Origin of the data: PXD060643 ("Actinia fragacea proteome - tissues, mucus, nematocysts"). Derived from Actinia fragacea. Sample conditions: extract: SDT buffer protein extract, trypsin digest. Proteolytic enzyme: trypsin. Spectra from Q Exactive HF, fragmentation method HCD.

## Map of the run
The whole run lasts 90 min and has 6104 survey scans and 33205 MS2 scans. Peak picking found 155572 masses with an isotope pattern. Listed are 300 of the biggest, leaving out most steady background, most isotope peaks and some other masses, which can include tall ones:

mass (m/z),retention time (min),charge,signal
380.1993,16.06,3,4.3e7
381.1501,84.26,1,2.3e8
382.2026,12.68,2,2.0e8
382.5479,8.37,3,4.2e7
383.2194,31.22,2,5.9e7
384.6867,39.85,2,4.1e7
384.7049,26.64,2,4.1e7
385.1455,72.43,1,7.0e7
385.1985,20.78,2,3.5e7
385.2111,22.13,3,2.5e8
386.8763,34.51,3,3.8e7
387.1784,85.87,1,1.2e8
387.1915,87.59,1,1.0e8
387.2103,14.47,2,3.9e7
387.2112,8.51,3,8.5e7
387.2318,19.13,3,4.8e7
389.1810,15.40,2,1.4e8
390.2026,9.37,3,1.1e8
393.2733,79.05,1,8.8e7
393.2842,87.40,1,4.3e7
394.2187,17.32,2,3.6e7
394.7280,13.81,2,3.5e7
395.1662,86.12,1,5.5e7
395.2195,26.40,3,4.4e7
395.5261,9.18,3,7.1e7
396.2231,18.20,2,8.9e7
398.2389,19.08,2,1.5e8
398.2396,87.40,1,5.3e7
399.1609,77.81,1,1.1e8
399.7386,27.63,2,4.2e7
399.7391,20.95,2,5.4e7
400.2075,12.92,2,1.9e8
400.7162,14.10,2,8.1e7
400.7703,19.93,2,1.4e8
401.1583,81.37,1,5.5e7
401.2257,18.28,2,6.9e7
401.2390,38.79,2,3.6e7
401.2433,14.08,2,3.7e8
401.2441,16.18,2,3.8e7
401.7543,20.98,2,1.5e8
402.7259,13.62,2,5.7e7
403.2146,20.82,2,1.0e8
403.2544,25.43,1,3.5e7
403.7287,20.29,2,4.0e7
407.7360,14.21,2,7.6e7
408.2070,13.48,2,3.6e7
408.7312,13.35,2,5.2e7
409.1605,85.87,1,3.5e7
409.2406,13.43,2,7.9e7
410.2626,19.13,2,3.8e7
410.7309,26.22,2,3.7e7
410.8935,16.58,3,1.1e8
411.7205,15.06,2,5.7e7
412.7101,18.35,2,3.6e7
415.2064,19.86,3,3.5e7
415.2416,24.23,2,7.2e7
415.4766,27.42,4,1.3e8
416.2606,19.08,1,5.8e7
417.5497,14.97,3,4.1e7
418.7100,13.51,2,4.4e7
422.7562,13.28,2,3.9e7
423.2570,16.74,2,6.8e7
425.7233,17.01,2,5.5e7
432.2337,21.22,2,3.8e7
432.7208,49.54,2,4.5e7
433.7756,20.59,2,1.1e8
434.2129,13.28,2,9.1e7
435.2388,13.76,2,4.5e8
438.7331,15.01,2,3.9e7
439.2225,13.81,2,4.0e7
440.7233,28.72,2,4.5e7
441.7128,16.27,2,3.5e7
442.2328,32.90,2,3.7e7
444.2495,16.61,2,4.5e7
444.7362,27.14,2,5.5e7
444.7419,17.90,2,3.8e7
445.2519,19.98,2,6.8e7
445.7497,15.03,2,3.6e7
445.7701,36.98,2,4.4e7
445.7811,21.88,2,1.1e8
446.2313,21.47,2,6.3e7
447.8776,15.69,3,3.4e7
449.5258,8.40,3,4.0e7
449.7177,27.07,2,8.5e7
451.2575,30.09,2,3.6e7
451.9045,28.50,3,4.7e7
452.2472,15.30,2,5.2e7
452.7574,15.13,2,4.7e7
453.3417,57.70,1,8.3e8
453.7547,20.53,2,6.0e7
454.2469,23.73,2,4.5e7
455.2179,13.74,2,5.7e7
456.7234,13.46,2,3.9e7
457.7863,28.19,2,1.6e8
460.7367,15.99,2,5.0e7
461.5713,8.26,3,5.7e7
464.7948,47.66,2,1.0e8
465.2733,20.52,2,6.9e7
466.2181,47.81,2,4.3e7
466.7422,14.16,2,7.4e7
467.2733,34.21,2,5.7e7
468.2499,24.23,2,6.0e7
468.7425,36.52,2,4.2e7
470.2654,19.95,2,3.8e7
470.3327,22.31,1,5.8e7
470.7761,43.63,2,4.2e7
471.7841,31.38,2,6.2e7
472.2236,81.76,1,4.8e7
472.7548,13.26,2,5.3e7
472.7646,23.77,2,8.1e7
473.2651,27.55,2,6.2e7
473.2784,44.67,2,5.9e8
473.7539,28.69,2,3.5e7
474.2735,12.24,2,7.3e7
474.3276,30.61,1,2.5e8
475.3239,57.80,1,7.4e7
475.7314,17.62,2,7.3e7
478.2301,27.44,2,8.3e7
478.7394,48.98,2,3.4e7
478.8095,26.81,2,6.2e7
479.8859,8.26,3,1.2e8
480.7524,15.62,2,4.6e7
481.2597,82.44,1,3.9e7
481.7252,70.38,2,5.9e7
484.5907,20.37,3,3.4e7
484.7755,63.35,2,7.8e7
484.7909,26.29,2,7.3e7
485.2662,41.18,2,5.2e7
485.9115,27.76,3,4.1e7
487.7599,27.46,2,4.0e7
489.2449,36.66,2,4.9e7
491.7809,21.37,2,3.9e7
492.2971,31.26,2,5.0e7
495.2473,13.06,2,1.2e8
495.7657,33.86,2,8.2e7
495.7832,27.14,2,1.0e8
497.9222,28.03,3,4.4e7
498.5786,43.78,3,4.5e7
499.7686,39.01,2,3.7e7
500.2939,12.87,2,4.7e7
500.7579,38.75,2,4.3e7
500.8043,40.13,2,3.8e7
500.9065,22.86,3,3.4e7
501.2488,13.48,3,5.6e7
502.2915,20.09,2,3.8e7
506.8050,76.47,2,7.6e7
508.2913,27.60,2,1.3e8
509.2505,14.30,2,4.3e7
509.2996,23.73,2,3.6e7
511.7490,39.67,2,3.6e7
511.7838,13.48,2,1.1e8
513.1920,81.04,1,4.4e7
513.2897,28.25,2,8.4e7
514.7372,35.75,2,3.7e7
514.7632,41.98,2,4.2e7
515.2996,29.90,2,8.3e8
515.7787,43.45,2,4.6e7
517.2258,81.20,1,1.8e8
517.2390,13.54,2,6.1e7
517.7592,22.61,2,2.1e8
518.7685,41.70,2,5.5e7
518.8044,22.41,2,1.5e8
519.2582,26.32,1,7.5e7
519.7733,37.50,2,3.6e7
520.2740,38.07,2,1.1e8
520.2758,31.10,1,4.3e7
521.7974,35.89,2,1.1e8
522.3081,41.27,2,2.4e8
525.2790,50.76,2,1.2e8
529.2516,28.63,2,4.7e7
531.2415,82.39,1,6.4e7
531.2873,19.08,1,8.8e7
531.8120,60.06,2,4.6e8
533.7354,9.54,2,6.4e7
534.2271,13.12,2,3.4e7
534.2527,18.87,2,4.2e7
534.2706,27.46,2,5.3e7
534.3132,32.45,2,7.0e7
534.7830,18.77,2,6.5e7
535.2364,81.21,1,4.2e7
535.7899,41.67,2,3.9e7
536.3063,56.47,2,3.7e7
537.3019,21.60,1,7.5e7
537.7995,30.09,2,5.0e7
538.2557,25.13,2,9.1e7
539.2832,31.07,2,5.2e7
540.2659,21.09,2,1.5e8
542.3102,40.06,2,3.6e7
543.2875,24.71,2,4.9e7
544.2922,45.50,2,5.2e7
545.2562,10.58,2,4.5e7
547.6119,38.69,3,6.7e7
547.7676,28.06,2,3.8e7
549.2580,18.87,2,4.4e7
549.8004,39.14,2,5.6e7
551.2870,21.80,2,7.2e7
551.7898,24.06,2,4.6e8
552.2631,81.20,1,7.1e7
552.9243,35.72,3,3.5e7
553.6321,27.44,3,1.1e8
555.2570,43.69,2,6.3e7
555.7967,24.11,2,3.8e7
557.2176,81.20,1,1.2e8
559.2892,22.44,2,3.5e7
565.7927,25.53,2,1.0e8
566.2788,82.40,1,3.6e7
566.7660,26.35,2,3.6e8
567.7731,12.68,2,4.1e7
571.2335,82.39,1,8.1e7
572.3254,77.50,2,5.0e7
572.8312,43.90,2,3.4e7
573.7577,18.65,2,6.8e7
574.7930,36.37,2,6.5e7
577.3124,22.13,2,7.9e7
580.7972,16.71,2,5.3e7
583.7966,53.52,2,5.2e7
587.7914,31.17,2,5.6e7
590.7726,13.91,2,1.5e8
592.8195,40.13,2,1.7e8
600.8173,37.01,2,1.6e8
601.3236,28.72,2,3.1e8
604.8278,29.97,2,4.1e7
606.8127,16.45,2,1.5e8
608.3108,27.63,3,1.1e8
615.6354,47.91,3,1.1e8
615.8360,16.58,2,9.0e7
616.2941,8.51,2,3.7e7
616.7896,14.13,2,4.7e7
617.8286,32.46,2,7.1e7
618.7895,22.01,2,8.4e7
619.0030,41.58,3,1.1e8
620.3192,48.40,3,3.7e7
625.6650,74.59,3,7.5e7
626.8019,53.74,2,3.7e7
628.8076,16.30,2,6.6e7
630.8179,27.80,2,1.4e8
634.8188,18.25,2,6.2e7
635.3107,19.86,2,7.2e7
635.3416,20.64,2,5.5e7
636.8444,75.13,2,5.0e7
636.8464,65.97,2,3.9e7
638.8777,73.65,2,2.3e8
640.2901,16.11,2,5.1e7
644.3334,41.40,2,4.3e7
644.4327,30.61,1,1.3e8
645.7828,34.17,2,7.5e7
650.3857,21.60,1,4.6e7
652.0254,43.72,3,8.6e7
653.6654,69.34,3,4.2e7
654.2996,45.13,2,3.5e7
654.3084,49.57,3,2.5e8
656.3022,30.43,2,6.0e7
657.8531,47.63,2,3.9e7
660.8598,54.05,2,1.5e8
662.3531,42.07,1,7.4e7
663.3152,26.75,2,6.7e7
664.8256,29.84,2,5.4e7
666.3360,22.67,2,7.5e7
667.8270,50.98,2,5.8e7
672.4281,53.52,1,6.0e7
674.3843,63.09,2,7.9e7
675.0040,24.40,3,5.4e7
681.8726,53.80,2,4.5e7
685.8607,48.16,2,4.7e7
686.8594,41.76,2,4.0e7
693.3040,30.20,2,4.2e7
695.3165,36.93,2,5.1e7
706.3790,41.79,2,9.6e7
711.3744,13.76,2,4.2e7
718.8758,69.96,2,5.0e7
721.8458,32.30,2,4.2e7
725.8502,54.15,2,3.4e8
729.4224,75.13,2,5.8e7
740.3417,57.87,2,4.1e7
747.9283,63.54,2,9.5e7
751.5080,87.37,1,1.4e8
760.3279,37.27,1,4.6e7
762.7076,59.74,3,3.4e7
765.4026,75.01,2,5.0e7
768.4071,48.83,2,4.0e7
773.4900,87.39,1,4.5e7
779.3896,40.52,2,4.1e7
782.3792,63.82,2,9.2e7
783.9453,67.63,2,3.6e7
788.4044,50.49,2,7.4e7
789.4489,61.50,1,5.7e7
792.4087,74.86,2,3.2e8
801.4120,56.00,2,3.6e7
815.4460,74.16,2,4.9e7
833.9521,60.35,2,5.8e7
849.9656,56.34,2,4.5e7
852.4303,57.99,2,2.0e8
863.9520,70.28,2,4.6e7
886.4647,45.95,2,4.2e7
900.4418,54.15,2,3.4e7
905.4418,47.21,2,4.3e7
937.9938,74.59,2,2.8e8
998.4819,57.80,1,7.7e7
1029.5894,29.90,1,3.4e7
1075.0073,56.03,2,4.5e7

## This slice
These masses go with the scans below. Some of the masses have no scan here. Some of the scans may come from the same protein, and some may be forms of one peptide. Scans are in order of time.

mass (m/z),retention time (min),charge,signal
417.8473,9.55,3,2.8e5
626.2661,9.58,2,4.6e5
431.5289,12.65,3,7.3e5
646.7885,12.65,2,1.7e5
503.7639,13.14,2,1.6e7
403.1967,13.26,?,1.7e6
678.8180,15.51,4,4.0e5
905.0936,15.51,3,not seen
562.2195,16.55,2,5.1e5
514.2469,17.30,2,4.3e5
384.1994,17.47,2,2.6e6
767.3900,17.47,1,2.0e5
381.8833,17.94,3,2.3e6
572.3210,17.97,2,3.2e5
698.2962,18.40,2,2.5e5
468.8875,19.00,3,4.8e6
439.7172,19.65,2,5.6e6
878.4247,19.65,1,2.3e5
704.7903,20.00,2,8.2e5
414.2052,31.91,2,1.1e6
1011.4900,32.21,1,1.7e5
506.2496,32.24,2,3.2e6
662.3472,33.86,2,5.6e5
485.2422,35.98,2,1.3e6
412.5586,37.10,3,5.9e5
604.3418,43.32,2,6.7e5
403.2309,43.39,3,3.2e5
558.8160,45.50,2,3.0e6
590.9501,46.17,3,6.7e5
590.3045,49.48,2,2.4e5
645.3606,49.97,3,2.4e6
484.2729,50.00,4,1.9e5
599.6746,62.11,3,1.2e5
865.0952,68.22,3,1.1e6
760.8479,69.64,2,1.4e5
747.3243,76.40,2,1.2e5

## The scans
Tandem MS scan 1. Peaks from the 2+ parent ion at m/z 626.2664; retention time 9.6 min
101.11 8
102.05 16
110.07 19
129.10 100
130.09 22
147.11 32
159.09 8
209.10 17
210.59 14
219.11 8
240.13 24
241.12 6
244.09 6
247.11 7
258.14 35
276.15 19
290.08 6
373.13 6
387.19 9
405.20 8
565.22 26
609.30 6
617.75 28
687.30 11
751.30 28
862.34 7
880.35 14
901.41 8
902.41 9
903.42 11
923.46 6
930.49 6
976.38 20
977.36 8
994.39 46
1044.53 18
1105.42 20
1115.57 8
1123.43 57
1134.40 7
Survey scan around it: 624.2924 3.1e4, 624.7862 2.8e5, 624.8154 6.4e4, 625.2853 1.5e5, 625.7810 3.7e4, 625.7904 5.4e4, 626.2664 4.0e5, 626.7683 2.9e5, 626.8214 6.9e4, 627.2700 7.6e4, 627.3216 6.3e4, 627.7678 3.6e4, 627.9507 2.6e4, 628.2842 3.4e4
Matched peaks:
* 147.11 = y1 +K
* 276.15 = y2 +E
* 405.20 = y3 +E
* 565.22 = y4 +C(+57.02)
* 751.30 = y5 +W
* 880.35 = y6 +E
* 994.39 = y7 +N
* 1123.43 = y8 +E
* 258.14 = b2 +KE
* 687.30 = b5 +NEW
* 976.38 = b7 +C(+57.02)E
* 1105.42 = b8 +E
* 129.10 = y1-18
* 130.09 = y1-17
* 387.19 = y3-18
* 862.34 = y6-18
* 977.36 = y7-17
* 240.13 = b2-18
* 241.12 = b2-17
* 101.11 = a1
* 617.75 = prec-17^2+
* 244.09 = internal EN
* 290.08 = internal C(+57.02)E
* 373.13 = internal ENE
* 102.05 = immonium E
* 159.09 = immonium W
Ranked matches:
1. KENEWC(+57.02)EEK, secure
Source protein: S-phase kinase-associated protein 1 (LOC116297636, A0A6P8I1V0, Actinia tenebrosa)

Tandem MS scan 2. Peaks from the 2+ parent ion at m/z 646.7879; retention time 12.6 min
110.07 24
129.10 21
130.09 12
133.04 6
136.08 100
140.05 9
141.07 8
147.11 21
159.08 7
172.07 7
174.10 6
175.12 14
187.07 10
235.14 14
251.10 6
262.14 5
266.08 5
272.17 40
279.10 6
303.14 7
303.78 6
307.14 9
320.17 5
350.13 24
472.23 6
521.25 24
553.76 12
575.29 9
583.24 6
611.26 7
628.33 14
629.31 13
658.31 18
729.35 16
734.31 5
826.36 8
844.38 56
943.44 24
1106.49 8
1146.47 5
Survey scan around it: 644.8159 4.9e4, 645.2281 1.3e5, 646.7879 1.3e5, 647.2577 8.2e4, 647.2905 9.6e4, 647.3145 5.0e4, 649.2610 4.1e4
Matched peaks:
* 147.11 = y1 +K
* 262.14 = y2 +D
* 521.25 = y5 +GTT
* 658.31 = y6 +H
* 729.35 = y7 +A
* 844.38 = y8 +D
* 943.44 = y9 +V
* 472.23 = y9^2+
* 553.76 = y10^2+ +Y
* 187.07 = b2 +AD
* 350.13 = b3 +Y
* 1146.47 = b11
* 129.10 = y1-18
* 130.09 = y1-17
* 826.36 = y8-18
* 159.08 = a2
* 251.10 = internal DY-28
* 279.10 = internal DY
* 110.07 = immonium H
* 136.08 = immonium Y
Ranked matches:
1. ADYVDAHGTTDK, secure
Source protein: Bifunctional lysine-specific demethylase and histidyl-hydroxylase (LOC116305330, A0A6P8IYR4, Actinia tenebrosa)

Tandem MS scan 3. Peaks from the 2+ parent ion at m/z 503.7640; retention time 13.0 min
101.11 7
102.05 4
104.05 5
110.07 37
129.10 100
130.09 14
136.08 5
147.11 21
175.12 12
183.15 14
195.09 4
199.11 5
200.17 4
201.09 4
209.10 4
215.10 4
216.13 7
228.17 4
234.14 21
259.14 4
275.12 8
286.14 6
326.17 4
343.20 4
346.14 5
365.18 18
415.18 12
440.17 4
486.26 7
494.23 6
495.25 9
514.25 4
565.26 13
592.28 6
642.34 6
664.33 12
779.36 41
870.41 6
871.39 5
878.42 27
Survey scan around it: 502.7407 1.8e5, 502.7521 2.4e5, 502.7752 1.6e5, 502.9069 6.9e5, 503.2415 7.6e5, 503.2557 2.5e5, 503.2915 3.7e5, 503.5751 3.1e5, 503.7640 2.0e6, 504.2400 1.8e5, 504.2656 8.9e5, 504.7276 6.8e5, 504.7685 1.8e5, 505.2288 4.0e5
Matched peaks:
* 147.11 = y1 +K
* 234.14 = y2 +S
* 365.18 = y3 +M
* 494.23 = y4 +E
* 565.26 = y5 +A
* 664.33 = y6 +V
* 779.36 = y7 +D
* 878.42 = y8 +V
* 228.17 = b2 +KV
* 343.20 = b3 +D
* 642.34 = b6 +VAE
* 129.10 = y1-18
* 130.09 = y1-17
* 216.13 = y2-18
* 326.17 = b3-17
* 101.11 = a1
* 200.17 = a2
* 495.25 = prec-17^2+
* 201.09 = internal AE
* 215.10 = internal VD
* 286.14 = internal DVA
* 415.18 = internal DVAE
* 102.05 = immonium E
* 104.05 = immonium M
Ranked matches:
1. KVDVAEMSK, secure
Source protein: Glutamic acid-rich protein-like (LOC116308865, A0A6P8J654, Actinia tenebrosa)

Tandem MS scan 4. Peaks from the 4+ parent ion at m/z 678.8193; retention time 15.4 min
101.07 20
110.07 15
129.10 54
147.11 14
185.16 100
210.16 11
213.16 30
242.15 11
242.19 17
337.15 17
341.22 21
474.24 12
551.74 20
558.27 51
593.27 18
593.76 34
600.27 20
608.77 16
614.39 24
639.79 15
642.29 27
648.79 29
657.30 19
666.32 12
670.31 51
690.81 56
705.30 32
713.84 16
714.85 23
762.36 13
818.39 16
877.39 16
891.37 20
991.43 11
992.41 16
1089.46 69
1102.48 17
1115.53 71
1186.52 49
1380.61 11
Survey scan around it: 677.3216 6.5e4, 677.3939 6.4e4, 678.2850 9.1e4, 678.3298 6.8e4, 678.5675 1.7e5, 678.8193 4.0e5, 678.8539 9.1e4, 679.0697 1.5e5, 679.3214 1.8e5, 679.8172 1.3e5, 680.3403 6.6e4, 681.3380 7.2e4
Matched peaks:
* 147.11 = y1 +K
* 762.36 = y6
* 877.39 = y7 +D
* 992.41 = y8 +D
* 1089.46 = y9 +P
* 1186.52 = y10 +P
* 593.76 = y10^2+
* 642.29 = y11^2+ +P
* 1380.61 = y12 +P
* 690.81 = y12^2+
* 213.16 = b2 +VI
* 341.22 = b3 +Q
* 666.32 = b11^2+
* 714.85 = b12^2+ +P
* 129.10 = y1-18
* 185.16 = a2
* 242.15 = internal IQ
* 101.07 = immonium Q
* 110.07 = immonium H
Ranked matches:
1. VIQWATHHKDDPPPPDDDENKEK at M+1, probable
Source protein: S-phase kinase-associated protein 1 (LOC116297636, A0A6P8I1V0, Actinia tenebrosa)

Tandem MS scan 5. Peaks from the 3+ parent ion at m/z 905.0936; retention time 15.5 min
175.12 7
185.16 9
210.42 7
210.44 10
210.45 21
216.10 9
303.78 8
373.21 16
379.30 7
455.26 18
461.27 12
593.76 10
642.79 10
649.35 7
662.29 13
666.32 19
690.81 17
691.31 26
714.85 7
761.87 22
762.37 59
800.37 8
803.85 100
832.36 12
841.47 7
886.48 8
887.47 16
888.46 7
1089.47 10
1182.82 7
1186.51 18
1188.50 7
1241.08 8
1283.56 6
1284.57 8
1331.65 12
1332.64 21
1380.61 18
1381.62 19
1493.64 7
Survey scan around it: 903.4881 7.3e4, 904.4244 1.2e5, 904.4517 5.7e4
Matched peaks:
* 762.37 = y6
* 1089.47 = y9 +PDD
* 1186.51 = y10 +P
* 593.76 = y10^2+
* 1283.56 = y11 +P
* 1380.61 = y12 +P
* 690.81 = y12^2+
* 1331.65 = b11
* 666.32 = b11^2+
* 714.85 = b12^2+ +P
* 185.16 = a2
* 691.31 = y12^2+ isotope
* 1284.57 = y11 isotope
* 1332.64 = b11 isotope
* 1381.62 = y12 isotope
Ranked matches:
1. VIQWATHHKDDPPPPDDDENKEK at M+2, uncertain
Source protein: S-phase kinase-associated protein 1 (LOC116297636, A0A6P8I1V0, Actinia tenebrosa), if the peptide is right

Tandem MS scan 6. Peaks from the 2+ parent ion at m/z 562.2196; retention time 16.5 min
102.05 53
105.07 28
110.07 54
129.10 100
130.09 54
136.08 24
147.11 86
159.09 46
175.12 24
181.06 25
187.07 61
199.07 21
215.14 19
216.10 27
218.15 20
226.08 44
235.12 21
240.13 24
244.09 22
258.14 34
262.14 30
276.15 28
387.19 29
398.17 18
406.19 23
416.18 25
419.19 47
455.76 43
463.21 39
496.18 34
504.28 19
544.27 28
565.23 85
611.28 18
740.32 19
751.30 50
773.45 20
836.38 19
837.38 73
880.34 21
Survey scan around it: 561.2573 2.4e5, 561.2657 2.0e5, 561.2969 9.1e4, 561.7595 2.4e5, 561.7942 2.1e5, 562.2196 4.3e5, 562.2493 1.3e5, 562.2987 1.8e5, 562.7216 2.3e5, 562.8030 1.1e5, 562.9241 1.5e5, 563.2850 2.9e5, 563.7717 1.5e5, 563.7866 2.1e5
Compared with scan 1, the neutral mass is about 128.09 Da lighter. Recurring here: that scan's y1, y2, y4 and y5.
Matched peaks:
* 147.11 = y1 +K
* 276.15 = y2 +E
* 565.23 = y4 +C(+57.02)E
* 751.30 = y5 +W
* 244.09 = b2 +EN
* 129.10 = y1-18
* 130.09 = y1-17
* 258.14 = y2-18
* 387.19 = y3-18
* 226.08 = b2-18
* 102.05 = a1
* 216.10 = a2
* 159.09 = immonium W
Ranked matches:
1. ENEWC(+57.02)EEK, secure
Source protein: S-phase kinase-associated protein 1 (LOC116297636, A0A6P8I1V0, Actinia tenebrosa)

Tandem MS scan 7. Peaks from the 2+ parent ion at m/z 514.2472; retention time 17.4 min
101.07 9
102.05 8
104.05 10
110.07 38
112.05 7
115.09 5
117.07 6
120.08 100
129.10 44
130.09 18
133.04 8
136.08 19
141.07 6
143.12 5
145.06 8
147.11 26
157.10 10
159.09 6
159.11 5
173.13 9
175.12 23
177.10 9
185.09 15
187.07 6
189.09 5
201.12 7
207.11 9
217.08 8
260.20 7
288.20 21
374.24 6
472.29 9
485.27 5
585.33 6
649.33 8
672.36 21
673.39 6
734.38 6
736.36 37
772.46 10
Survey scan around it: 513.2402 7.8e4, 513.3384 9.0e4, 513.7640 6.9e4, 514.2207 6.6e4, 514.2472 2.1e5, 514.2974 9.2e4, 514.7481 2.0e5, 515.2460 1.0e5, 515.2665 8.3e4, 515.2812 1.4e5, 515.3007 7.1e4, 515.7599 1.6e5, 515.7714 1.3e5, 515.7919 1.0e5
Matched peaks:
* 147.11 = y1 +K
* 260.20 = y2 +L
* 374.24 = y3 +N
* 649.33 = y5 +M(+15.99)Q
* 736.36 = y6 +S
* 145.06 = b2 +SG
* 129.10 = y1-18
* 130.09 = y1-17
* 485.27 = y4-17
* 585.33 = y5-64
* 672.36 = y6-64
* 117.07 = a2
* 101.07 = immonium Q
* 104.05 = immonium M
* 120.08 = immonium F
Ranked matches:
1. SGFSM(+15.99)QNLK, secure
Source protein: Chymotrypsinogen B-like (LOC116305519, A0A6P8IZF8, Actinia tenebrosa)

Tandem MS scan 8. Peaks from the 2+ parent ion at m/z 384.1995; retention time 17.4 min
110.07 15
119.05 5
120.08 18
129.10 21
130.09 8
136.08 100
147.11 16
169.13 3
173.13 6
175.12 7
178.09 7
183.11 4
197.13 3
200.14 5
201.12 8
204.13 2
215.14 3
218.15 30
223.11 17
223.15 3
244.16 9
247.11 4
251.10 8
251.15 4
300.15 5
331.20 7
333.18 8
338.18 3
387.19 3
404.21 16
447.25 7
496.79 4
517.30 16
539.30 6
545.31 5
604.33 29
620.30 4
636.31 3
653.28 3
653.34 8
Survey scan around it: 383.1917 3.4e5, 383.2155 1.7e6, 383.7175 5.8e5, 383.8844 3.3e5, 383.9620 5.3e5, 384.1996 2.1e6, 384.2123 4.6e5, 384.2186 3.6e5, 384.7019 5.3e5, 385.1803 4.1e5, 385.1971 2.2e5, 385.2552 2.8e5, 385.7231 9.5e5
Matched peaks:
* 147.11 = y1 +K
* 218.15 = y2 +A
* 333.18 = y3 +D
* 404.21 = y4 +A
* 517.30 = y5 +I
* 604.33 = y6 +S
* 251.10 = b2 +YS
* 129.10 = y1-18
* 130.09 = y1-17
* 200.14 = y2-18
* 201.12 = y2-17
* 387.19 = y4-17
* 223.11 = a2
* 300.15 = internal IAD
* 136.08 = immonium Y
Ranked matches:
1. YSIADAK, secure
Source protein: Chymotrypsinogen B-like (LOC116305519, A0A6P8IZF8, Actinia tenebrosa)

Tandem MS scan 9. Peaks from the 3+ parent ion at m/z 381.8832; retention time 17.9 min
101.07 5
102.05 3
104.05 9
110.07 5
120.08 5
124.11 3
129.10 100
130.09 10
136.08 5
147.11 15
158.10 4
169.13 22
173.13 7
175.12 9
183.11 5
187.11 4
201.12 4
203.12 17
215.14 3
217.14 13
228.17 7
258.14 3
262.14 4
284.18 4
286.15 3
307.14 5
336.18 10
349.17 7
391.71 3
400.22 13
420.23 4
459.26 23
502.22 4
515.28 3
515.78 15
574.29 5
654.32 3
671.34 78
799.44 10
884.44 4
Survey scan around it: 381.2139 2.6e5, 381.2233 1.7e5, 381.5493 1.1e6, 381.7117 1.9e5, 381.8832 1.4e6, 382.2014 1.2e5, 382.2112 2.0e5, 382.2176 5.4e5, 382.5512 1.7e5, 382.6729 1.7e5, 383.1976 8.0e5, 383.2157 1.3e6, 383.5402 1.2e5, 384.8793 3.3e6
Matched peaks:
* 147.11 = y1 +K
* 262.14 = y2 +D
* 349.17 = y3 +S
* 515.78 = y9^2+
* 129.10 = y1-18
* 130.09 = y1-17
* 215.14 = a2
* 102.05 = immonium E
Ranked matches:
1. LERPVSLSDK, probable
Source protein: Chymotrypsinogen B-like (LOC116305519, A0A6P8IZF8, Actinia tenebrosa)

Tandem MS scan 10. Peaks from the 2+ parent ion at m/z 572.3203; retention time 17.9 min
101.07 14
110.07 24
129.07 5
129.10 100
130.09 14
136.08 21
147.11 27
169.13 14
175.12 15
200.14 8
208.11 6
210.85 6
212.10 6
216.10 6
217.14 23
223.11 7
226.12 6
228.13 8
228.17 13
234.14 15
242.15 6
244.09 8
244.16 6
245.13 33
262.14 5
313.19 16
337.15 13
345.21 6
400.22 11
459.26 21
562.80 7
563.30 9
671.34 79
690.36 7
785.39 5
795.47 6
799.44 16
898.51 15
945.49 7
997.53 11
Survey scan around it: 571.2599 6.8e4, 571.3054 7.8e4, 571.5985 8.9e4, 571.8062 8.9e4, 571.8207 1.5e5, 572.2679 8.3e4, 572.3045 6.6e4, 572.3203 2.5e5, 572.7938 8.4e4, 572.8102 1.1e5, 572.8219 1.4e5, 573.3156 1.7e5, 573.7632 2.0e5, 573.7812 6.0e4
Matched peaks:
* 147.11 = y1 +K
* 262.14 = y2 +D
* 795.47 = b7
* 997.53 = b9 +SD
* 129.10 = y1-18
* 130.09 = y1-17
Ranked matches:
1. LERPVSLSDK, favoured
Source protein: Chymotrypsinogen B-like (LOC116305519, A0A6P8IZF8, Actinia tenebrosa), if the peptide is right

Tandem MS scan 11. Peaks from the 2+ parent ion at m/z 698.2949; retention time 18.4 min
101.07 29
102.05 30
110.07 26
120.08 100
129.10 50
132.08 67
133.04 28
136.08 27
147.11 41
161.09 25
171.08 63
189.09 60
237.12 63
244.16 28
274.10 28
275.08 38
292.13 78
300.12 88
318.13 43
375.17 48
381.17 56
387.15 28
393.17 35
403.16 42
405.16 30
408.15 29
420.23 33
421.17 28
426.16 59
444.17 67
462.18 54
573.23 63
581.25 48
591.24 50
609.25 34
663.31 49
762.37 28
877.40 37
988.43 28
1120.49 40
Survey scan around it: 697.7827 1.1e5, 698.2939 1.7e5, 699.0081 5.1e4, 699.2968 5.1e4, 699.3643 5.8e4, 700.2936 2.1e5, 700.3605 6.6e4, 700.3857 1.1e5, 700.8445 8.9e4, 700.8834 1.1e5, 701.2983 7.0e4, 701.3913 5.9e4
Matched peaks:
* 147.11 = y1 +K
* 420.23 = y3 +C(+57.02)L
* 663.31 = y5 +NE
* 762.37 = y6 +V
* 877.40 = y7 +D
* 1120.49 = y9 +DQ
* 275.08 = b2 +NC(+57.02)
* 129.10 = y1-18
* 988.43 = y8-17
* 101.07 = immonium Q
* 102.05 = immonium E
* 133.04 = immonium C(cam)
Ranked matches:
1. NC(+57.02)DQDVNEC(+57.02)LK at M+1, probable
Source protein: Neurogenic locus notch homolog protein 1-like isoform X1 (LOC116290411, A0A6P8HKS6, Actinia tenebrosa)

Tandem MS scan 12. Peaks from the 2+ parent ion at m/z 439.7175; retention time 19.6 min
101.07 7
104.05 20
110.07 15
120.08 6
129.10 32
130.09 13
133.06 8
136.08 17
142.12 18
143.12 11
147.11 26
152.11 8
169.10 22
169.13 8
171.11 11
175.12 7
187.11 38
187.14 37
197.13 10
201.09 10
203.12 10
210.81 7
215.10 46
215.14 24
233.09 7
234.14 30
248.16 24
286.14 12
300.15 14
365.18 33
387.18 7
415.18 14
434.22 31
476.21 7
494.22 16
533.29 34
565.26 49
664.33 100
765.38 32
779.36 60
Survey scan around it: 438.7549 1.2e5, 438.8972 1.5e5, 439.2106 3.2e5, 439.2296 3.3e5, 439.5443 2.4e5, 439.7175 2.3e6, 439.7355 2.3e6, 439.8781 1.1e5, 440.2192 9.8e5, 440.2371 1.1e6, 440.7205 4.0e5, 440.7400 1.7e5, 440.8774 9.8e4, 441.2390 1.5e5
Compared with scan 3, this peptide measures about 128.09 Da lighter. The peaks in common include scan 3's y1, y2, y3, y4, y5, y6 and y7. Moved by the same mass: that scan's b3 to 215.10 (b2 here).
Matched peaks:
* 147.11 = y1 +K
* 234.14 = y2 +S
* 365.18 = y3 +M
* 494.22 = y4 +E
* 565.26 = y5 +A
* 664.33 = y6 +V
* 779.36 = y7 +D
* 215.10 = b2 +VD
* 129.10 = y1-18
* 130.09 = y1-17
* 476.21 = y4-18
* 187.11 = a2
* 143.12 = internal VA-28
* 171.11 = internal VA
* 201.09 = internal AE
* 286.14 = internal DVA
* 300.15 = internal VAE
* 415.18 = internal DVAE
* 104.05 = immonium M
Ranked matches:
1. VDVAEMSK, secure
Source protein: Glutamic acid-rich protein-like (LOC116308865, A0A6P8J654, Actinia tenebrosa)

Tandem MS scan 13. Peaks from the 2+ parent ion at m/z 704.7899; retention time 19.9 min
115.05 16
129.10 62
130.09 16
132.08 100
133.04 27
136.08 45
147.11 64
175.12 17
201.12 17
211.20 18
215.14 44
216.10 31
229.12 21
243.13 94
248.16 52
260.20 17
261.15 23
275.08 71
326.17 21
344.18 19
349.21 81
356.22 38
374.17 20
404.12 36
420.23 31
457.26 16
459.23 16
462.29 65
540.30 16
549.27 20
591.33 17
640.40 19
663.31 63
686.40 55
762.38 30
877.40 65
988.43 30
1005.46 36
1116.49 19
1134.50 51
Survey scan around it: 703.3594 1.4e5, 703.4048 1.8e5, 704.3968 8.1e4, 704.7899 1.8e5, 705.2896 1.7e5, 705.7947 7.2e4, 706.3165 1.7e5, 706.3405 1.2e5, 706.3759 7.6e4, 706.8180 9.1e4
Matched peaks:
* 147.11 = y1 +K
* 260.20 = y2 +L
* 420.23 = y3 +C(+57.02)
* 549.27 = y4 +E
* 663.31 = y5 +N
* 762.38 = y6 +V
* 877.40 = y7 +D
* 1005.46 = y8 +Q
* 1134.50 = y9 +E
* 275.08 = b2 +NC(+57.02)
* 404.12 = b3 +E
* 129.10 = y1-18
* 130.09 = y1-17
* 988.43 = y8-17
* 1116.49 = y9-18
* 133.04 = immonium C(cam)
Ranked matches:
1. NC(+57.02)EQDVNEC(+57.02)LK, probable
Source protein: Neurogenic locus notch homolog protein 1-like isoform X1 (LOC116290411, A0A6P8HKS6, Actinia tenebrosa)

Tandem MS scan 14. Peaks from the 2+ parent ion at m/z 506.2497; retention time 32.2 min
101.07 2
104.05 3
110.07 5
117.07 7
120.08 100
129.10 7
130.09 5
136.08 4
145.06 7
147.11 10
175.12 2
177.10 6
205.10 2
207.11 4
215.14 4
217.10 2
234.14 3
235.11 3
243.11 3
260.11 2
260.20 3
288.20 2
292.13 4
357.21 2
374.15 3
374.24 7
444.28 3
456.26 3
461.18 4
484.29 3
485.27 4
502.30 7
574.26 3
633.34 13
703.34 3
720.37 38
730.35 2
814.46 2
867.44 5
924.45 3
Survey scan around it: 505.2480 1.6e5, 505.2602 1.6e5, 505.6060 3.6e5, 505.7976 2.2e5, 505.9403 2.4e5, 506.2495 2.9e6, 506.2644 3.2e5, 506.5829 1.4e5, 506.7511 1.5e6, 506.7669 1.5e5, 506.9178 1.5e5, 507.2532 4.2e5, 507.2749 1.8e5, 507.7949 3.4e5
Compared with scan 7, this peptide measures about 16.00 Da lighter. Shared peaks include scan 7's b2, y1, y2 and y3. Shifted by that mass: that scan's y5 to 633.34, y6 to 720.37.
Matched peaks:
* 147.11 = y1 +K
* 260.20 = y2 +L
* 374.24 = y3 +N
* 502.30 = y4 +Q
* 633.34 = y5 +M
* 720.37 = y6 +S
* 867.44 = y7 +F
* 924.45 = y8 +G
* 145.06 = b2 +SG
* 292.13 = b3 +F
* 129.10 = y1-18
* 130.09 = y1-17
* 357.21 = y3-17
* 484.29 = y4-18
* 485.27 = y4-17
* 703.34 = y6-17
* 117.07 = a2
* 177.10 = internal GF-28
* 205.10 = internal GF
* 207.11 = internal FS-28
* 217.10 = internal FS-18
* 235.11 = internal FS
* 243.11 = internal QN
* 260.11 = internal MQ
* 374.15 = internal MQN
* 461.18 = internal SMQN
* 101.07 = immonium Q
* 104.05 = immonium M
* 120.08 = immonium F
Ranked matches:
1. SGFSMQNLK, secure
Source protein: Chymotrypsinogen B-like (LOC116305519, A0A6P8IZF8, Actinia tenebrosa)

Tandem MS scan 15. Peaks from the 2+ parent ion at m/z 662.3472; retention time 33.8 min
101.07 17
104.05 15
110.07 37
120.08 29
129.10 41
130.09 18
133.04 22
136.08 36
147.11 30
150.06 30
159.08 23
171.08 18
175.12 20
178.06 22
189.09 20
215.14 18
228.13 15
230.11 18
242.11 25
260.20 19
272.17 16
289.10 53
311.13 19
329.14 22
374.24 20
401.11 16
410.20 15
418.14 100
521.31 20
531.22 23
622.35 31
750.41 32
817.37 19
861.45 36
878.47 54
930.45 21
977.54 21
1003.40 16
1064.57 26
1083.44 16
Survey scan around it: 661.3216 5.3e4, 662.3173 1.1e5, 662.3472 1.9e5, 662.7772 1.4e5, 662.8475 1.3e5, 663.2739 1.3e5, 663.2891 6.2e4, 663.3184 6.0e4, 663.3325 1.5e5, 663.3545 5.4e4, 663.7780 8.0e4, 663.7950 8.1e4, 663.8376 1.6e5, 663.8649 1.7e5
Matched peaks:
* 147.11 = y1 +K
* 260.20 = y2 +L
* 374.24 = y3 +N
* 521.31 = y4 +F
* 622.35 = y5 +T
* 750.41 = y6 +Q
* 878.47 = y7 +Q
* 977.54 = y8 +V
* 1064.57 = y9 +S
* 159.08 = b2 +GT
* 129.10 = y1-18
* 130.09 = y1-17
* 861.45 = y7-17
* 242.11 = b3-18
* 329.14 = b4-18
* 101.07 = immonium Q
* 120.08 = immonium F
Ranked matches:
1. GTTSVQQTFNLK, secure
Source protein: Chymotrypsinogen B-like (LOC116305519, A0A6P8IZF8, Actinia tenebrosa)

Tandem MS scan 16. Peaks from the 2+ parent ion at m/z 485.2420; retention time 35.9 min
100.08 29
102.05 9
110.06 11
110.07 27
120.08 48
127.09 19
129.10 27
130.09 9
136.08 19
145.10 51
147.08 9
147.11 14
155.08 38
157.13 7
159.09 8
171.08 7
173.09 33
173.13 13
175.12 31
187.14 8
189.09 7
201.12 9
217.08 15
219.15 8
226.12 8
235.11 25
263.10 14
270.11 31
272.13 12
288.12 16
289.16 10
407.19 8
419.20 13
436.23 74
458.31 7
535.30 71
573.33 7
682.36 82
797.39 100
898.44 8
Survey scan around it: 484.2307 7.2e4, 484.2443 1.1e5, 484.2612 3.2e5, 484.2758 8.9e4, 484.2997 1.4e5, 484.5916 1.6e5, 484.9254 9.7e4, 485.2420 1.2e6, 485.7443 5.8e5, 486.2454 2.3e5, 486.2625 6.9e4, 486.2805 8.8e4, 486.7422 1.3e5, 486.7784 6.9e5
Matched peaks:
* 175.12 = y1 +R
* 289.16 = y2 +N
* 436.23 = y3 +F
* 535.30 = y4 +V
* 682.36 = y5 +F
* 797.39 = y6 +D
* 898.44 = y7 +T
* 173.09 = b2 +AT
* 288.12 = b3 +D
* 272.13 = y2-17
* 419.20 = y3-17
* 155.08 = b2-18
* 270.11 = b3-18
* 145.10 = a2
* 189.09 = internal TD-28
* 217.08 = internal TD
* 235.11 = internal DF-28
* 263.10 = internal DF
* 120.08 = immonium F
Ranked matches:
1. ATDFVFNR, secure
Source protein: Bifunctional lysine-specific demethylase and histidyl-hydroxylase (LOC116305330, A0A6P8IYR4, Actinia tenebrosa)

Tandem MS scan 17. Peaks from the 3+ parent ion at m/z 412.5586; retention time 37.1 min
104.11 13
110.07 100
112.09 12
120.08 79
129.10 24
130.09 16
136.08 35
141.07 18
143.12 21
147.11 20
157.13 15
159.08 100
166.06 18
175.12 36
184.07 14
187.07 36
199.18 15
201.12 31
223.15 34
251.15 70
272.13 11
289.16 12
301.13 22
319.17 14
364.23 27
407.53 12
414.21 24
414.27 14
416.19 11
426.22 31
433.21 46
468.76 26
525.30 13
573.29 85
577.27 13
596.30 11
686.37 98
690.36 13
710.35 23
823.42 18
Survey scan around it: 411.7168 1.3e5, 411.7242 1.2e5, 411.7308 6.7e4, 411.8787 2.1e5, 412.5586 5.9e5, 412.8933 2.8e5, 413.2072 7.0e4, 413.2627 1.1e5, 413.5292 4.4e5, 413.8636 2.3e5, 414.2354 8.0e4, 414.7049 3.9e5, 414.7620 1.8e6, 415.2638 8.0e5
Matched peaks:
* 175.12 = y1 +R
* 289.16 = y2 +N
* 426.22 = y3 +H
* 573.29 = y4 +F
* 686.37 = y5 +L
* 823.42 = y6 +H
* 468.76 = y7^2+ +L
* 525.30 = y8^2+ +L
* 187.07 = b2 +DA
* 272.13 = y2-17
* 159.08 = a2
* 223.15 = internal LH-28
* 251.15 = internal LH
* 364.23 = internal LLH
* 110.07 = immonium H
* 112.09 = immonium R-17
* 120.08 = immonium F
Ranked matches:
1. DALLHLFHNR, secure
Source protein: Bifunctional lysine-specific demethylase and histidyl-hydroxylase (LOC116305330, A0A6P8IYR4, Actinia tenebrosa)

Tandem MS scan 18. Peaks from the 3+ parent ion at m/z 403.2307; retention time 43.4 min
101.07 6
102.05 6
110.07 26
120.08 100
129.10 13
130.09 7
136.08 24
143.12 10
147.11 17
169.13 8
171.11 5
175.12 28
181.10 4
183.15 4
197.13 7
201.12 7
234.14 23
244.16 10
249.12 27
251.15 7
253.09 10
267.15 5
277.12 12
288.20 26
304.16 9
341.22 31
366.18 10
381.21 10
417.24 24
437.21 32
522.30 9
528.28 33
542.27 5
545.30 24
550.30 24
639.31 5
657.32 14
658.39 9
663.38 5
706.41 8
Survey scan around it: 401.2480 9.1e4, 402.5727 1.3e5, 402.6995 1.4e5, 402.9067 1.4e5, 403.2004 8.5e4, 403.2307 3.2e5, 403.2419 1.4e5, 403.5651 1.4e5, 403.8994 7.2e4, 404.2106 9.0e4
Matched peaks:
* 175.12 = y1 +R
* 304.16 = y2 +E
* 417.24 = y3 +L
* 545.30 = y4 +Q
* 658.39 = y5 +L
* 253.09 = b2 +HD
* 366.18 = b3 +L
* 437.21 = b4 +A
* 550.30 = b5 +L
* 663.38 = b6 +L
* 528.28 = y4-17
* 522.30 = a5
* 101.07 = immonium Q
* 102.05 = immonium E
* 110.07 = immonium H
Ranked matches:
1. HDLALLQLER, secure
Source protein: Chymotrypsinogen B-like (LOC116305519, A0A6P8IZF8, Actinia tenebrosa)

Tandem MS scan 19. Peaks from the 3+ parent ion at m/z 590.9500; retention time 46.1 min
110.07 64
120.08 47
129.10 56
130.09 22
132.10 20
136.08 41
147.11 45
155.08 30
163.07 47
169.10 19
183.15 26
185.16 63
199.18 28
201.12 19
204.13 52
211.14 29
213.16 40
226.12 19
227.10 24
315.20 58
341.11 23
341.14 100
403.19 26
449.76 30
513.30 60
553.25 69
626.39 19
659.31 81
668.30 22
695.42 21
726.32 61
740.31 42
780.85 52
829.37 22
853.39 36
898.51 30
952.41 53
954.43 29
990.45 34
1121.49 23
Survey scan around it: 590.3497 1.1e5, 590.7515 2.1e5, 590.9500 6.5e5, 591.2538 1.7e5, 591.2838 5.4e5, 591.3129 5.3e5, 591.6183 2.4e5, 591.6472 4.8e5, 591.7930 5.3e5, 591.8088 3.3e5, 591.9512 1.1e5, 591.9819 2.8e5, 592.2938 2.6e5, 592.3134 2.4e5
Matched peaks:
* 147.11 = y1 +K
* 204.13 = y2 +G
* 740.31 = y6
* 853.39 = y7 +L
* 990.45 = y8 +H
* 1121.49 = y9 +M
* 659.31 = y11^2+ +PV
* 780.85 = y14^2+ +GAD
* 829.37 = y15^2+ +P
* 553.25 = y15^3+
* 211.14 = b2 +IP
* 129.10 = y1-18
* 130.09 = y1-17
* 183.15 = a2
* 226.12 = internal PGA
* 341.14 = internal PGAD
* 110.07 = immonium H
* 136.08 = immonium Y
Ranked matches:
1. IPGADPVMHLYDEEGK, secure
Source protein: Glutamic acid-rich protein-like (LOC116308865, A0A6P8J654, Actinia tenebrosa)

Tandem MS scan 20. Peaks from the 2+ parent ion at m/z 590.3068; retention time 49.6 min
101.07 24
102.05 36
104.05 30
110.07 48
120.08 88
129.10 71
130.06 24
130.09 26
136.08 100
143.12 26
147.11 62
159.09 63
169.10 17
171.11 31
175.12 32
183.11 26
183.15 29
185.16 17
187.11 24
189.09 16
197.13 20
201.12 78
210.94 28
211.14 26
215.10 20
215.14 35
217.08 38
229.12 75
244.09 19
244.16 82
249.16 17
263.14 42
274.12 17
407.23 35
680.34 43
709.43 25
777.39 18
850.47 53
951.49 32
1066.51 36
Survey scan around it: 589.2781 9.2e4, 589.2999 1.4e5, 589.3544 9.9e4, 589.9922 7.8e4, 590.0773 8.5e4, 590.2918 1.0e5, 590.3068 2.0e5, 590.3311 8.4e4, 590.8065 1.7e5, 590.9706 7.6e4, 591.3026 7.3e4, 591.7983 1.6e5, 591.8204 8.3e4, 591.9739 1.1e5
Matched peaks:
* 147.11 = y1 +K
* 244.16 = y2 +P
* 407.23 = y3 +Y
* 680.34 = y5 +SW
* 951.49 = y8 +TGI
* 1066.51 = y9 +D
* 229.12 = b2 +ID
* 129.10 = y1-18
* 130.09 = y1-17
* 201.12 = a2
* 143.12 = internal GI-28
* 171.11 = internal GI
* 189.09 = internal DT-28
* 217.08 = internal DT
* 274.12 = internal SW
* 136.08 = immonium Y
* 159.09 = immonium W
Ranked matches:
1. IDTGISWYPK, secure
Source protein: Short-chain dehydrogenase/reductase 3 (LOC116298163, A0A6P8I4L1, Actinia tenebrosa)

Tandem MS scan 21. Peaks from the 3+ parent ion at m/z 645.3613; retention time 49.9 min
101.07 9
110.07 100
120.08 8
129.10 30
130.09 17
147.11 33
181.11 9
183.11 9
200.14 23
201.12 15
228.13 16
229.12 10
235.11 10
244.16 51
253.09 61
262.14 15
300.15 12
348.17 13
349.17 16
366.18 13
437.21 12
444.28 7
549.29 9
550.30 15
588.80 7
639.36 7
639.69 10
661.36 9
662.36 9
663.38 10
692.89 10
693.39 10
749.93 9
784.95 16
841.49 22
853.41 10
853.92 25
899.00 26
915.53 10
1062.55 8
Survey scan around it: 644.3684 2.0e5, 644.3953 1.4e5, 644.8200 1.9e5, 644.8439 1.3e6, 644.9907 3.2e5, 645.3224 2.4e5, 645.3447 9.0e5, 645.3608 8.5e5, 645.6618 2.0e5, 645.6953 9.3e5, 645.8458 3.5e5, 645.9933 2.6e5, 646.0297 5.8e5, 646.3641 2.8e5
Compared with scan 18, the neutral mass is about 726.39 Da heavier. The peaks in common include that scan's b2, b3, b4, b5 and b6.
Matched peaks:
* 147.11 = y1 +K
* 262.14 = y2 +D
* 349.17 = y3 +S
* 549.29 = y5 +SL
* 692.89 = y12^2+
* 784.95 = y14^2+ +AL
* 841.49 = y15^2+ +L
* 899.00 = y16^2+ +D
* 253.09 = b2 +HD
* 366.18 = b3 +L
* 437.21 = b4 +A
* 550.30 = b5 +L
* 663.38 = b6 +L
* 693.39 = b12^2+
* 129.10 = y1-18
* 130.09 = y1-17
* 348.17 = b3-18
* 639.36 = prec-18^3+
* 639.69 = prec-17^3+
* 183.11 = internal SL-18
* 201.12 = internal SL
* 229.12 = internal DL
* 300.15 = internal DLA
* 101.07 = immonium Q
* 110.07 = immonium H
Ranked matches:
1. HDLALLQLERPVSLSDK, secure
Source protein: Chymotrypsinogen B-like (LOC116305519, A0A6P8IZF8, Actinia tenebrosa)

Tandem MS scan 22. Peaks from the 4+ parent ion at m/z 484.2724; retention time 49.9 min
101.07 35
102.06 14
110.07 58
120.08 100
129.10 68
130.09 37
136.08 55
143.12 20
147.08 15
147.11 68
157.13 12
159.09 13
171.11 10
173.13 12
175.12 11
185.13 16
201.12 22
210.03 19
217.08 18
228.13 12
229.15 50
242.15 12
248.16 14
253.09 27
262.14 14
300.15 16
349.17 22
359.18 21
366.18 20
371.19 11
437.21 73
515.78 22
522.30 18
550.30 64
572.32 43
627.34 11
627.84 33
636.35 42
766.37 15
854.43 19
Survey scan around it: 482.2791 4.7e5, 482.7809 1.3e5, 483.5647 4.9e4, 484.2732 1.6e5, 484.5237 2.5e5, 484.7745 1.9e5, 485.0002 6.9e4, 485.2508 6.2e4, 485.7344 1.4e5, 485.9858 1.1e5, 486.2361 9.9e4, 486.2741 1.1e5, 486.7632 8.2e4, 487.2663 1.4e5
Same neutral mass as scan 21, at another charge and at about the same time. Shared peaks include that scan's b2, b3, b4, b5, y1, y2 and y3.
Matched peaks:
* 147.11 = y1 +K
* 262.14 = y2 +D
* 349.17 = y3 +S
* 515.78 = y9^2+
* 572.32 = y10^2+ +L
* 636.35 = y11^2+ +Q
* 253.09 = b2 +HD
* 366.18 = b3 +L
* 437.21 = b4 +A
* 550.30 = b5 +L
* 129.10 = y1-18
* 130.09 = y1-17
* 627.34 = y11-18^2+
* 627.84 = y11-17^2+
* 522.30 = a5
* 157.13 = internal LA-28
* 173.13 = internal SL-28
* 185.13 = internal LA
* 201.12 = internal SL
* 242.15 = internal LQ
* 300.15 = internal DLA
* 371.19 = internal QLE
* 101.07 = immonium Q
* 102.06 = immonium E
* 110.07 = immonium H
Ranked matches:
1. HDLALLQLERPVSLSDK, secure
Source protein: Chymotrypsinogen B-like (LOC116305519, A0A6P8IZF8, Actinia tenebrosa)

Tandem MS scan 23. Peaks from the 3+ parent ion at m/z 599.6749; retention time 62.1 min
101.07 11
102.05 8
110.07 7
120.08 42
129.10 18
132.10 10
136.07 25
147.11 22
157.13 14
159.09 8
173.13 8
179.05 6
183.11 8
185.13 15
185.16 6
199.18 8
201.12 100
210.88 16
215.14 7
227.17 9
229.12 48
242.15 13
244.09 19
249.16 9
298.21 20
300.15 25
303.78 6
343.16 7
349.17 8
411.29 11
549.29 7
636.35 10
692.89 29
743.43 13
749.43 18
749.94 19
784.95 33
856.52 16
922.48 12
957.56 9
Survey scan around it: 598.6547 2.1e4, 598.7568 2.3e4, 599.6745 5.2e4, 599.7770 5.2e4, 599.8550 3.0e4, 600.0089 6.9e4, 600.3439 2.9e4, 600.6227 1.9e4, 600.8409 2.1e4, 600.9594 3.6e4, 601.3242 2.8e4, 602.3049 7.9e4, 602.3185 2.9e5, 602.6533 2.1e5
Compared with scan 22, this peptide measures about 137.06 Da lighter. Shared peaks include scan 22's y1, y3 and y11^2+. Moved by the same mass: scan 22's b3 to 229.12 (b2 here), b4 to 300.15 (b3 here).
Matched peaks:
* 147.11 = y1 +K
* 349.17 = y3 +SD
* 549.29 = y5 +SL
* 636.35 = y11^2+
* 692.89 = y12^2+ +L
* 749.43 = y13^2+ +L
* 784.95 = y14^2+ +A
* 229.12 = b2 +DL
* 300.15 = b3 +A
* 129.10 = y1-18
* 201.12 = a2
* 157.13 = internal LA-28
* 185.13 = internal LA
* 199.18 = internal LL-28
* 227.17 = internal LL
* 242.15 = internal LQ
* 298.21 = internal LAL
* 411.29 = internal LALL
* 101.07 = immonium Q
* 102.05 = immonium E
* 749.94 = y13^2+ isotope
Ranked matches:
1. DLALLQLERPVSLSDK, probable
Source protein: Chymotrypsinogen B-like (LOC116305519, A0A6P8IZF8, Actinia tenebrosa)

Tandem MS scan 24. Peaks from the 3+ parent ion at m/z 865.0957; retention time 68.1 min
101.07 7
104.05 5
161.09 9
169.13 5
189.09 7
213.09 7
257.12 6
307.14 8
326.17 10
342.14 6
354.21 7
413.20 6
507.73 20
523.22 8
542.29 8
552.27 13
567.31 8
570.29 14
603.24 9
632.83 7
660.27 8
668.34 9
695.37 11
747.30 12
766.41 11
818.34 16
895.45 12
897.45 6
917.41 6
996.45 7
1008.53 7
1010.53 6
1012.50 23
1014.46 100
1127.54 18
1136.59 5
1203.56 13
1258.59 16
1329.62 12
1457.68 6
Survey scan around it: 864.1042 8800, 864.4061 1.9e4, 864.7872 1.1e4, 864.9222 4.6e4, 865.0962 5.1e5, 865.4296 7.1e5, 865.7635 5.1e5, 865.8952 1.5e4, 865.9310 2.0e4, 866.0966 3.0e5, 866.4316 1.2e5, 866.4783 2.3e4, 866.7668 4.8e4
Matched peaks: no ion series assigned
Ranked matches: unidentified

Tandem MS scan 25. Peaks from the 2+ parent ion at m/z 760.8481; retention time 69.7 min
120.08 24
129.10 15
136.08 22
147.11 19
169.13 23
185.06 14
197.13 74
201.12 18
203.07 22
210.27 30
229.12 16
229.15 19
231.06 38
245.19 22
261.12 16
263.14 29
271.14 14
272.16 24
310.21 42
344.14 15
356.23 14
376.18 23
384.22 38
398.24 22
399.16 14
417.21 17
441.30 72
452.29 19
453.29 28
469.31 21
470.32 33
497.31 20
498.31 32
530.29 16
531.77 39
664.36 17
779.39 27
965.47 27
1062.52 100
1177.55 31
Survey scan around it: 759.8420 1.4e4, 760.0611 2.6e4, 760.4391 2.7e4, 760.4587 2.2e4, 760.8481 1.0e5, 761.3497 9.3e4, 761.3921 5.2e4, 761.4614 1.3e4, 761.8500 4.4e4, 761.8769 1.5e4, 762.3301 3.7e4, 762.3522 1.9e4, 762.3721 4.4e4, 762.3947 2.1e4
Matched peaks:
* 147.11 = y1 +K
* 664.36 = y5
* 779.39 = y6 +D
* 965.47 = y7 +W
* 1062.52 = y8 +P
* 531.77 = y8^2+
* 1177.55 = y9 +D
* 231.06 = b2 +DD
* 344.14 = b3 +I
* 129.10 = y1-18
* 203.07 = a2
* 399.16 = internal DPW
* 120.08 = immonium F
Ranked matches:
1. DDIDPWDQEFLK, secure
Source protein: S-phase kinase-associated protein 1 (LOC116297636, A0A6P8I1V0, Actinia tenebrosa)

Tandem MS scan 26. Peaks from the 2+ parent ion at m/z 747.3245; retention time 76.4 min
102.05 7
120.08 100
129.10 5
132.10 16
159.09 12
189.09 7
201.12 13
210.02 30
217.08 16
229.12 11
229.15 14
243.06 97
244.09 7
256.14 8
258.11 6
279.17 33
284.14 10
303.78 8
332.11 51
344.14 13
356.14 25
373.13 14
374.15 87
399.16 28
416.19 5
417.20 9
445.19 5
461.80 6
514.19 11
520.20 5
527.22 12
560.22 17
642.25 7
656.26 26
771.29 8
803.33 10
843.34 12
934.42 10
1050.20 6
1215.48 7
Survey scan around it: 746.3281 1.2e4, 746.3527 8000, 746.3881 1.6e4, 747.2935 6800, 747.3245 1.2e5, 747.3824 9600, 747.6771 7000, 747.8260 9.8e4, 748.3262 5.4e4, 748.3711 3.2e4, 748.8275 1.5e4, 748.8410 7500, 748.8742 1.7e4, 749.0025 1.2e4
Matched peaks:
* 132.10 = y1 +L
* 279.17 = y2 +F
* 934.42 = y7
* 217.08 = b2 +TD
* 332.11 = b3 +D
* 445.19 = b4 +I
* 560.22 = b5 +D
* 843.34 = b7 +PW
* 1215.48 = b10 +DQE
* 189.09 = a2
* 417.20 = a4
* 344.14 = internal DDI
* 373.13 = internal DQE
* 399.16 = internal DPW
* 514.19 = internal DPWD
* 520.20 = internal DQEF
* 527.22 = internal PWDQ
* 656.26 = internal PWDQE
* 803.33 = internal PWDQEF
* 102.05 = immonium E
* 120.08 = immonium F
* 159.09 = immonium W
Ranked matches:
1. TDDIDPWDQEFL, secure
Source protein: S-phase kinase-associated protein 1 (LOC116297636, A0A6P8I1V0, Actinia tenebrosa)

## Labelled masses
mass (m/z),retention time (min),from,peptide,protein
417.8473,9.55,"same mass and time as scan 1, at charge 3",KENEWC(+57.02)EEK,S-phase kinase-associated protein 1 (A0A6P8I1V0)
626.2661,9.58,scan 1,KENEWC(+57.02)EEK,S-phase kinase-associated protein 1 (A0A6P8I1V0)
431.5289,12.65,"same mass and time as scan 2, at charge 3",ADYVDAHGTTDK,Bifunctional lysine-specific demethylase and histidyl-hydroxylase (A0A6P8IYR4)
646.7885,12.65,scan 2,ADYVDAHGTTDK,Bifunctional lysine-specific demethylase and histidyl-hydroxylase (A0A6P8IYR4)
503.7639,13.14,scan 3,KVDVAEMSK,Glutamic acid-rich protein-like (A0A6P8J654)
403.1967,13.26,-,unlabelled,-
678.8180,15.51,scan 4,VIQWATHHKDDPPPPDDDENKEK at M+1,S-phase kinase-associated protein 1 (A0A6P8I1V0)
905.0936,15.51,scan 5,VIQWATHHKDDPPPPDDDENKEK at M+2 (uncertain),"S-phase kinase-associated protein 1 (A0A6P8I1V0), if the peptide is right"
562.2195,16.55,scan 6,ENEWC(+57.02)EEK,S-phase kinase-associated protein 1 (A0A6P8I1V0)
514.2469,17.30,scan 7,SGFSM(+15.99)QNLK,Chymotrypsinogen B-like (A0A6P8IZF8)
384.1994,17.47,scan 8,YSIADAK,Chymotrypsinogen B-like (A0A6P8IZF8)
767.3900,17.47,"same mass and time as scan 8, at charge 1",YSIADAK,Chymotrypsinogen B-like (A0A6P8IZF8)
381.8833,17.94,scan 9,LERPVSLSDK,Chymotrypsinogen B-like (A0A6P8IZF8)
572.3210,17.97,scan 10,LERPVSLSDK (uncertain),"Chymotrypsinogen B-like (A0A6P8IZF8), if the peptide is right"
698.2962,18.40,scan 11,NC(+57.02)DQDVNEC(+57.02)LK at M+1,Neurogenic locus notch homolog protein 1-like isoform X1 (A0A6P8HKS6)
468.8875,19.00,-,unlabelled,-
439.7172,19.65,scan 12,VDVAEMSK,Glutamic acid-rich protein-like (A0A6P8J654)
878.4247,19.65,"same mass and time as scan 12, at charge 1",VDVAEMSK,Glutamic acid-rich protein-like (A0A6P8J654)
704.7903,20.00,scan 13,NC(+57.02)EQDVNEC(+57.02)LK,Neurogenic locus notch homolog protein 1-like isoform X1 (A0A6P8HKS6)
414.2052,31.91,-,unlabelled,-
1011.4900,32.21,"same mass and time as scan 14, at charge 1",SGFSMQNLK,Chymotrypsinogen B-like (A0A6P8IZF8)
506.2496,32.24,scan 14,SGFSMQNLK,Chymotrypsinogen B-like (A0A6P8IZF8)
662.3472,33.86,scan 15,GTTSVQQTFNLK,Chymotrypsinogen B-like (A0A6P8IZF8)
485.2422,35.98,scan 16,ATDFVFNR,Bifunctional lysine-specific demethylase and histidyl-hydroxylase (A0A6P8IYR4)
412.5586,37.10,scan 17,DALLHLFHNR,Bifunctional lysine-specific demethylase and histidyl-hydroxylase (A0A6P8IYR4)
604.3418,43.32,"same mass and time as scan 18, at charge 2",HDLALLQLER,Chymotrypsinogen B-like (A0A6P8IZF8)
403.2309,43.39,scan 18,HDLALLQLER,Chymotrypsinogen B-like (A0A6P8IZF8)
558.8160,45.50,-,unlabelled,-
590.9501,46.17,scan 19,IPGADPVMHLYDEEGK,Glutamic acid-rich protein-like (A0A6P8J654)
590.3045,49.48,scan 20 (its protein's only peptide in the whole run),IDTGISWYPK,Short-chain dehydrogenase/reductase 3 (A0A6P8I4L1) (rests on one peptide)
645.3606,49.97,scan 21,HDLALLQLERPVSLSDK,Chymotrypsinogen B-like (A0A6P8IZF8)
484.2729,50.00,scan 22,HDLALLQLERPVSLSDK,Chymotrypsinogen B-like (A0A6P8IZF8)
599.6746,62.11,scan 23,DLALLQLERPVSLSDK,Chymotrypsinogen B-like (A0A6P8IZF8)
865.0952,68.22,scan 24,unlabelled,-
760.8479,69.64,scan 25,DDIDPWDQEFLK,S-phase kinase-associated protein 1 (A0A6P8I1V0)
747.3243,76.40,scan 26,TDDIDPWDQEFL,S-phase kinase-associated protein 1 (A0A6P8I1V0)

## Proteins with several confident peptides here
- Scans 1, 4, 6, 25 and 26: 5 peptides of S-phase kinase-associated protein 1 (LOC116297636, A0A6P8I1V0, Actinia tenebrosa). These scans cover residues 57-79, 81-93 and 154-162 of its 162 residues. Scan 5 may belong here too.
- Scans 2, 16 and 17: 3 peptides of Bifunctional lysine-specific demethylase and histidyl-hydroxylase (LOC116305330, A0A6P8IYR4, Actinia tenebrosa). These scans cover residues 331-342, 344-351 and 624-633 of its 666 residues.
- Scans 3, 12 and 19: 3 peptides of Glutamic acid-rich protein-like (LOC116308865, A0A6P8J654, Actinia tenebrosa). These scans cover residues 57-72 and 76-84 of its 157 residues.
- Scans 7, 8, 9, 14, 15, 18, 21, 22 and 23: 7 peptides of Chymotrypsinogen B-like (LOC116305519, A0A6P8IZF8, Actinia tenebrosa). These scans cover residues 89-100, 106-131 and 183-189 of its 325 residues. Scan 10 may belong here too.
- Scans 11 and 13: 2 peptides of Neurogenic locus notch homolog protein 1-like isoform X1 (LOC116290411, A0A6P8HKS6, Actinia tenebrosa). These scans cover residues 327-337 and 441-451 of its 935 residues.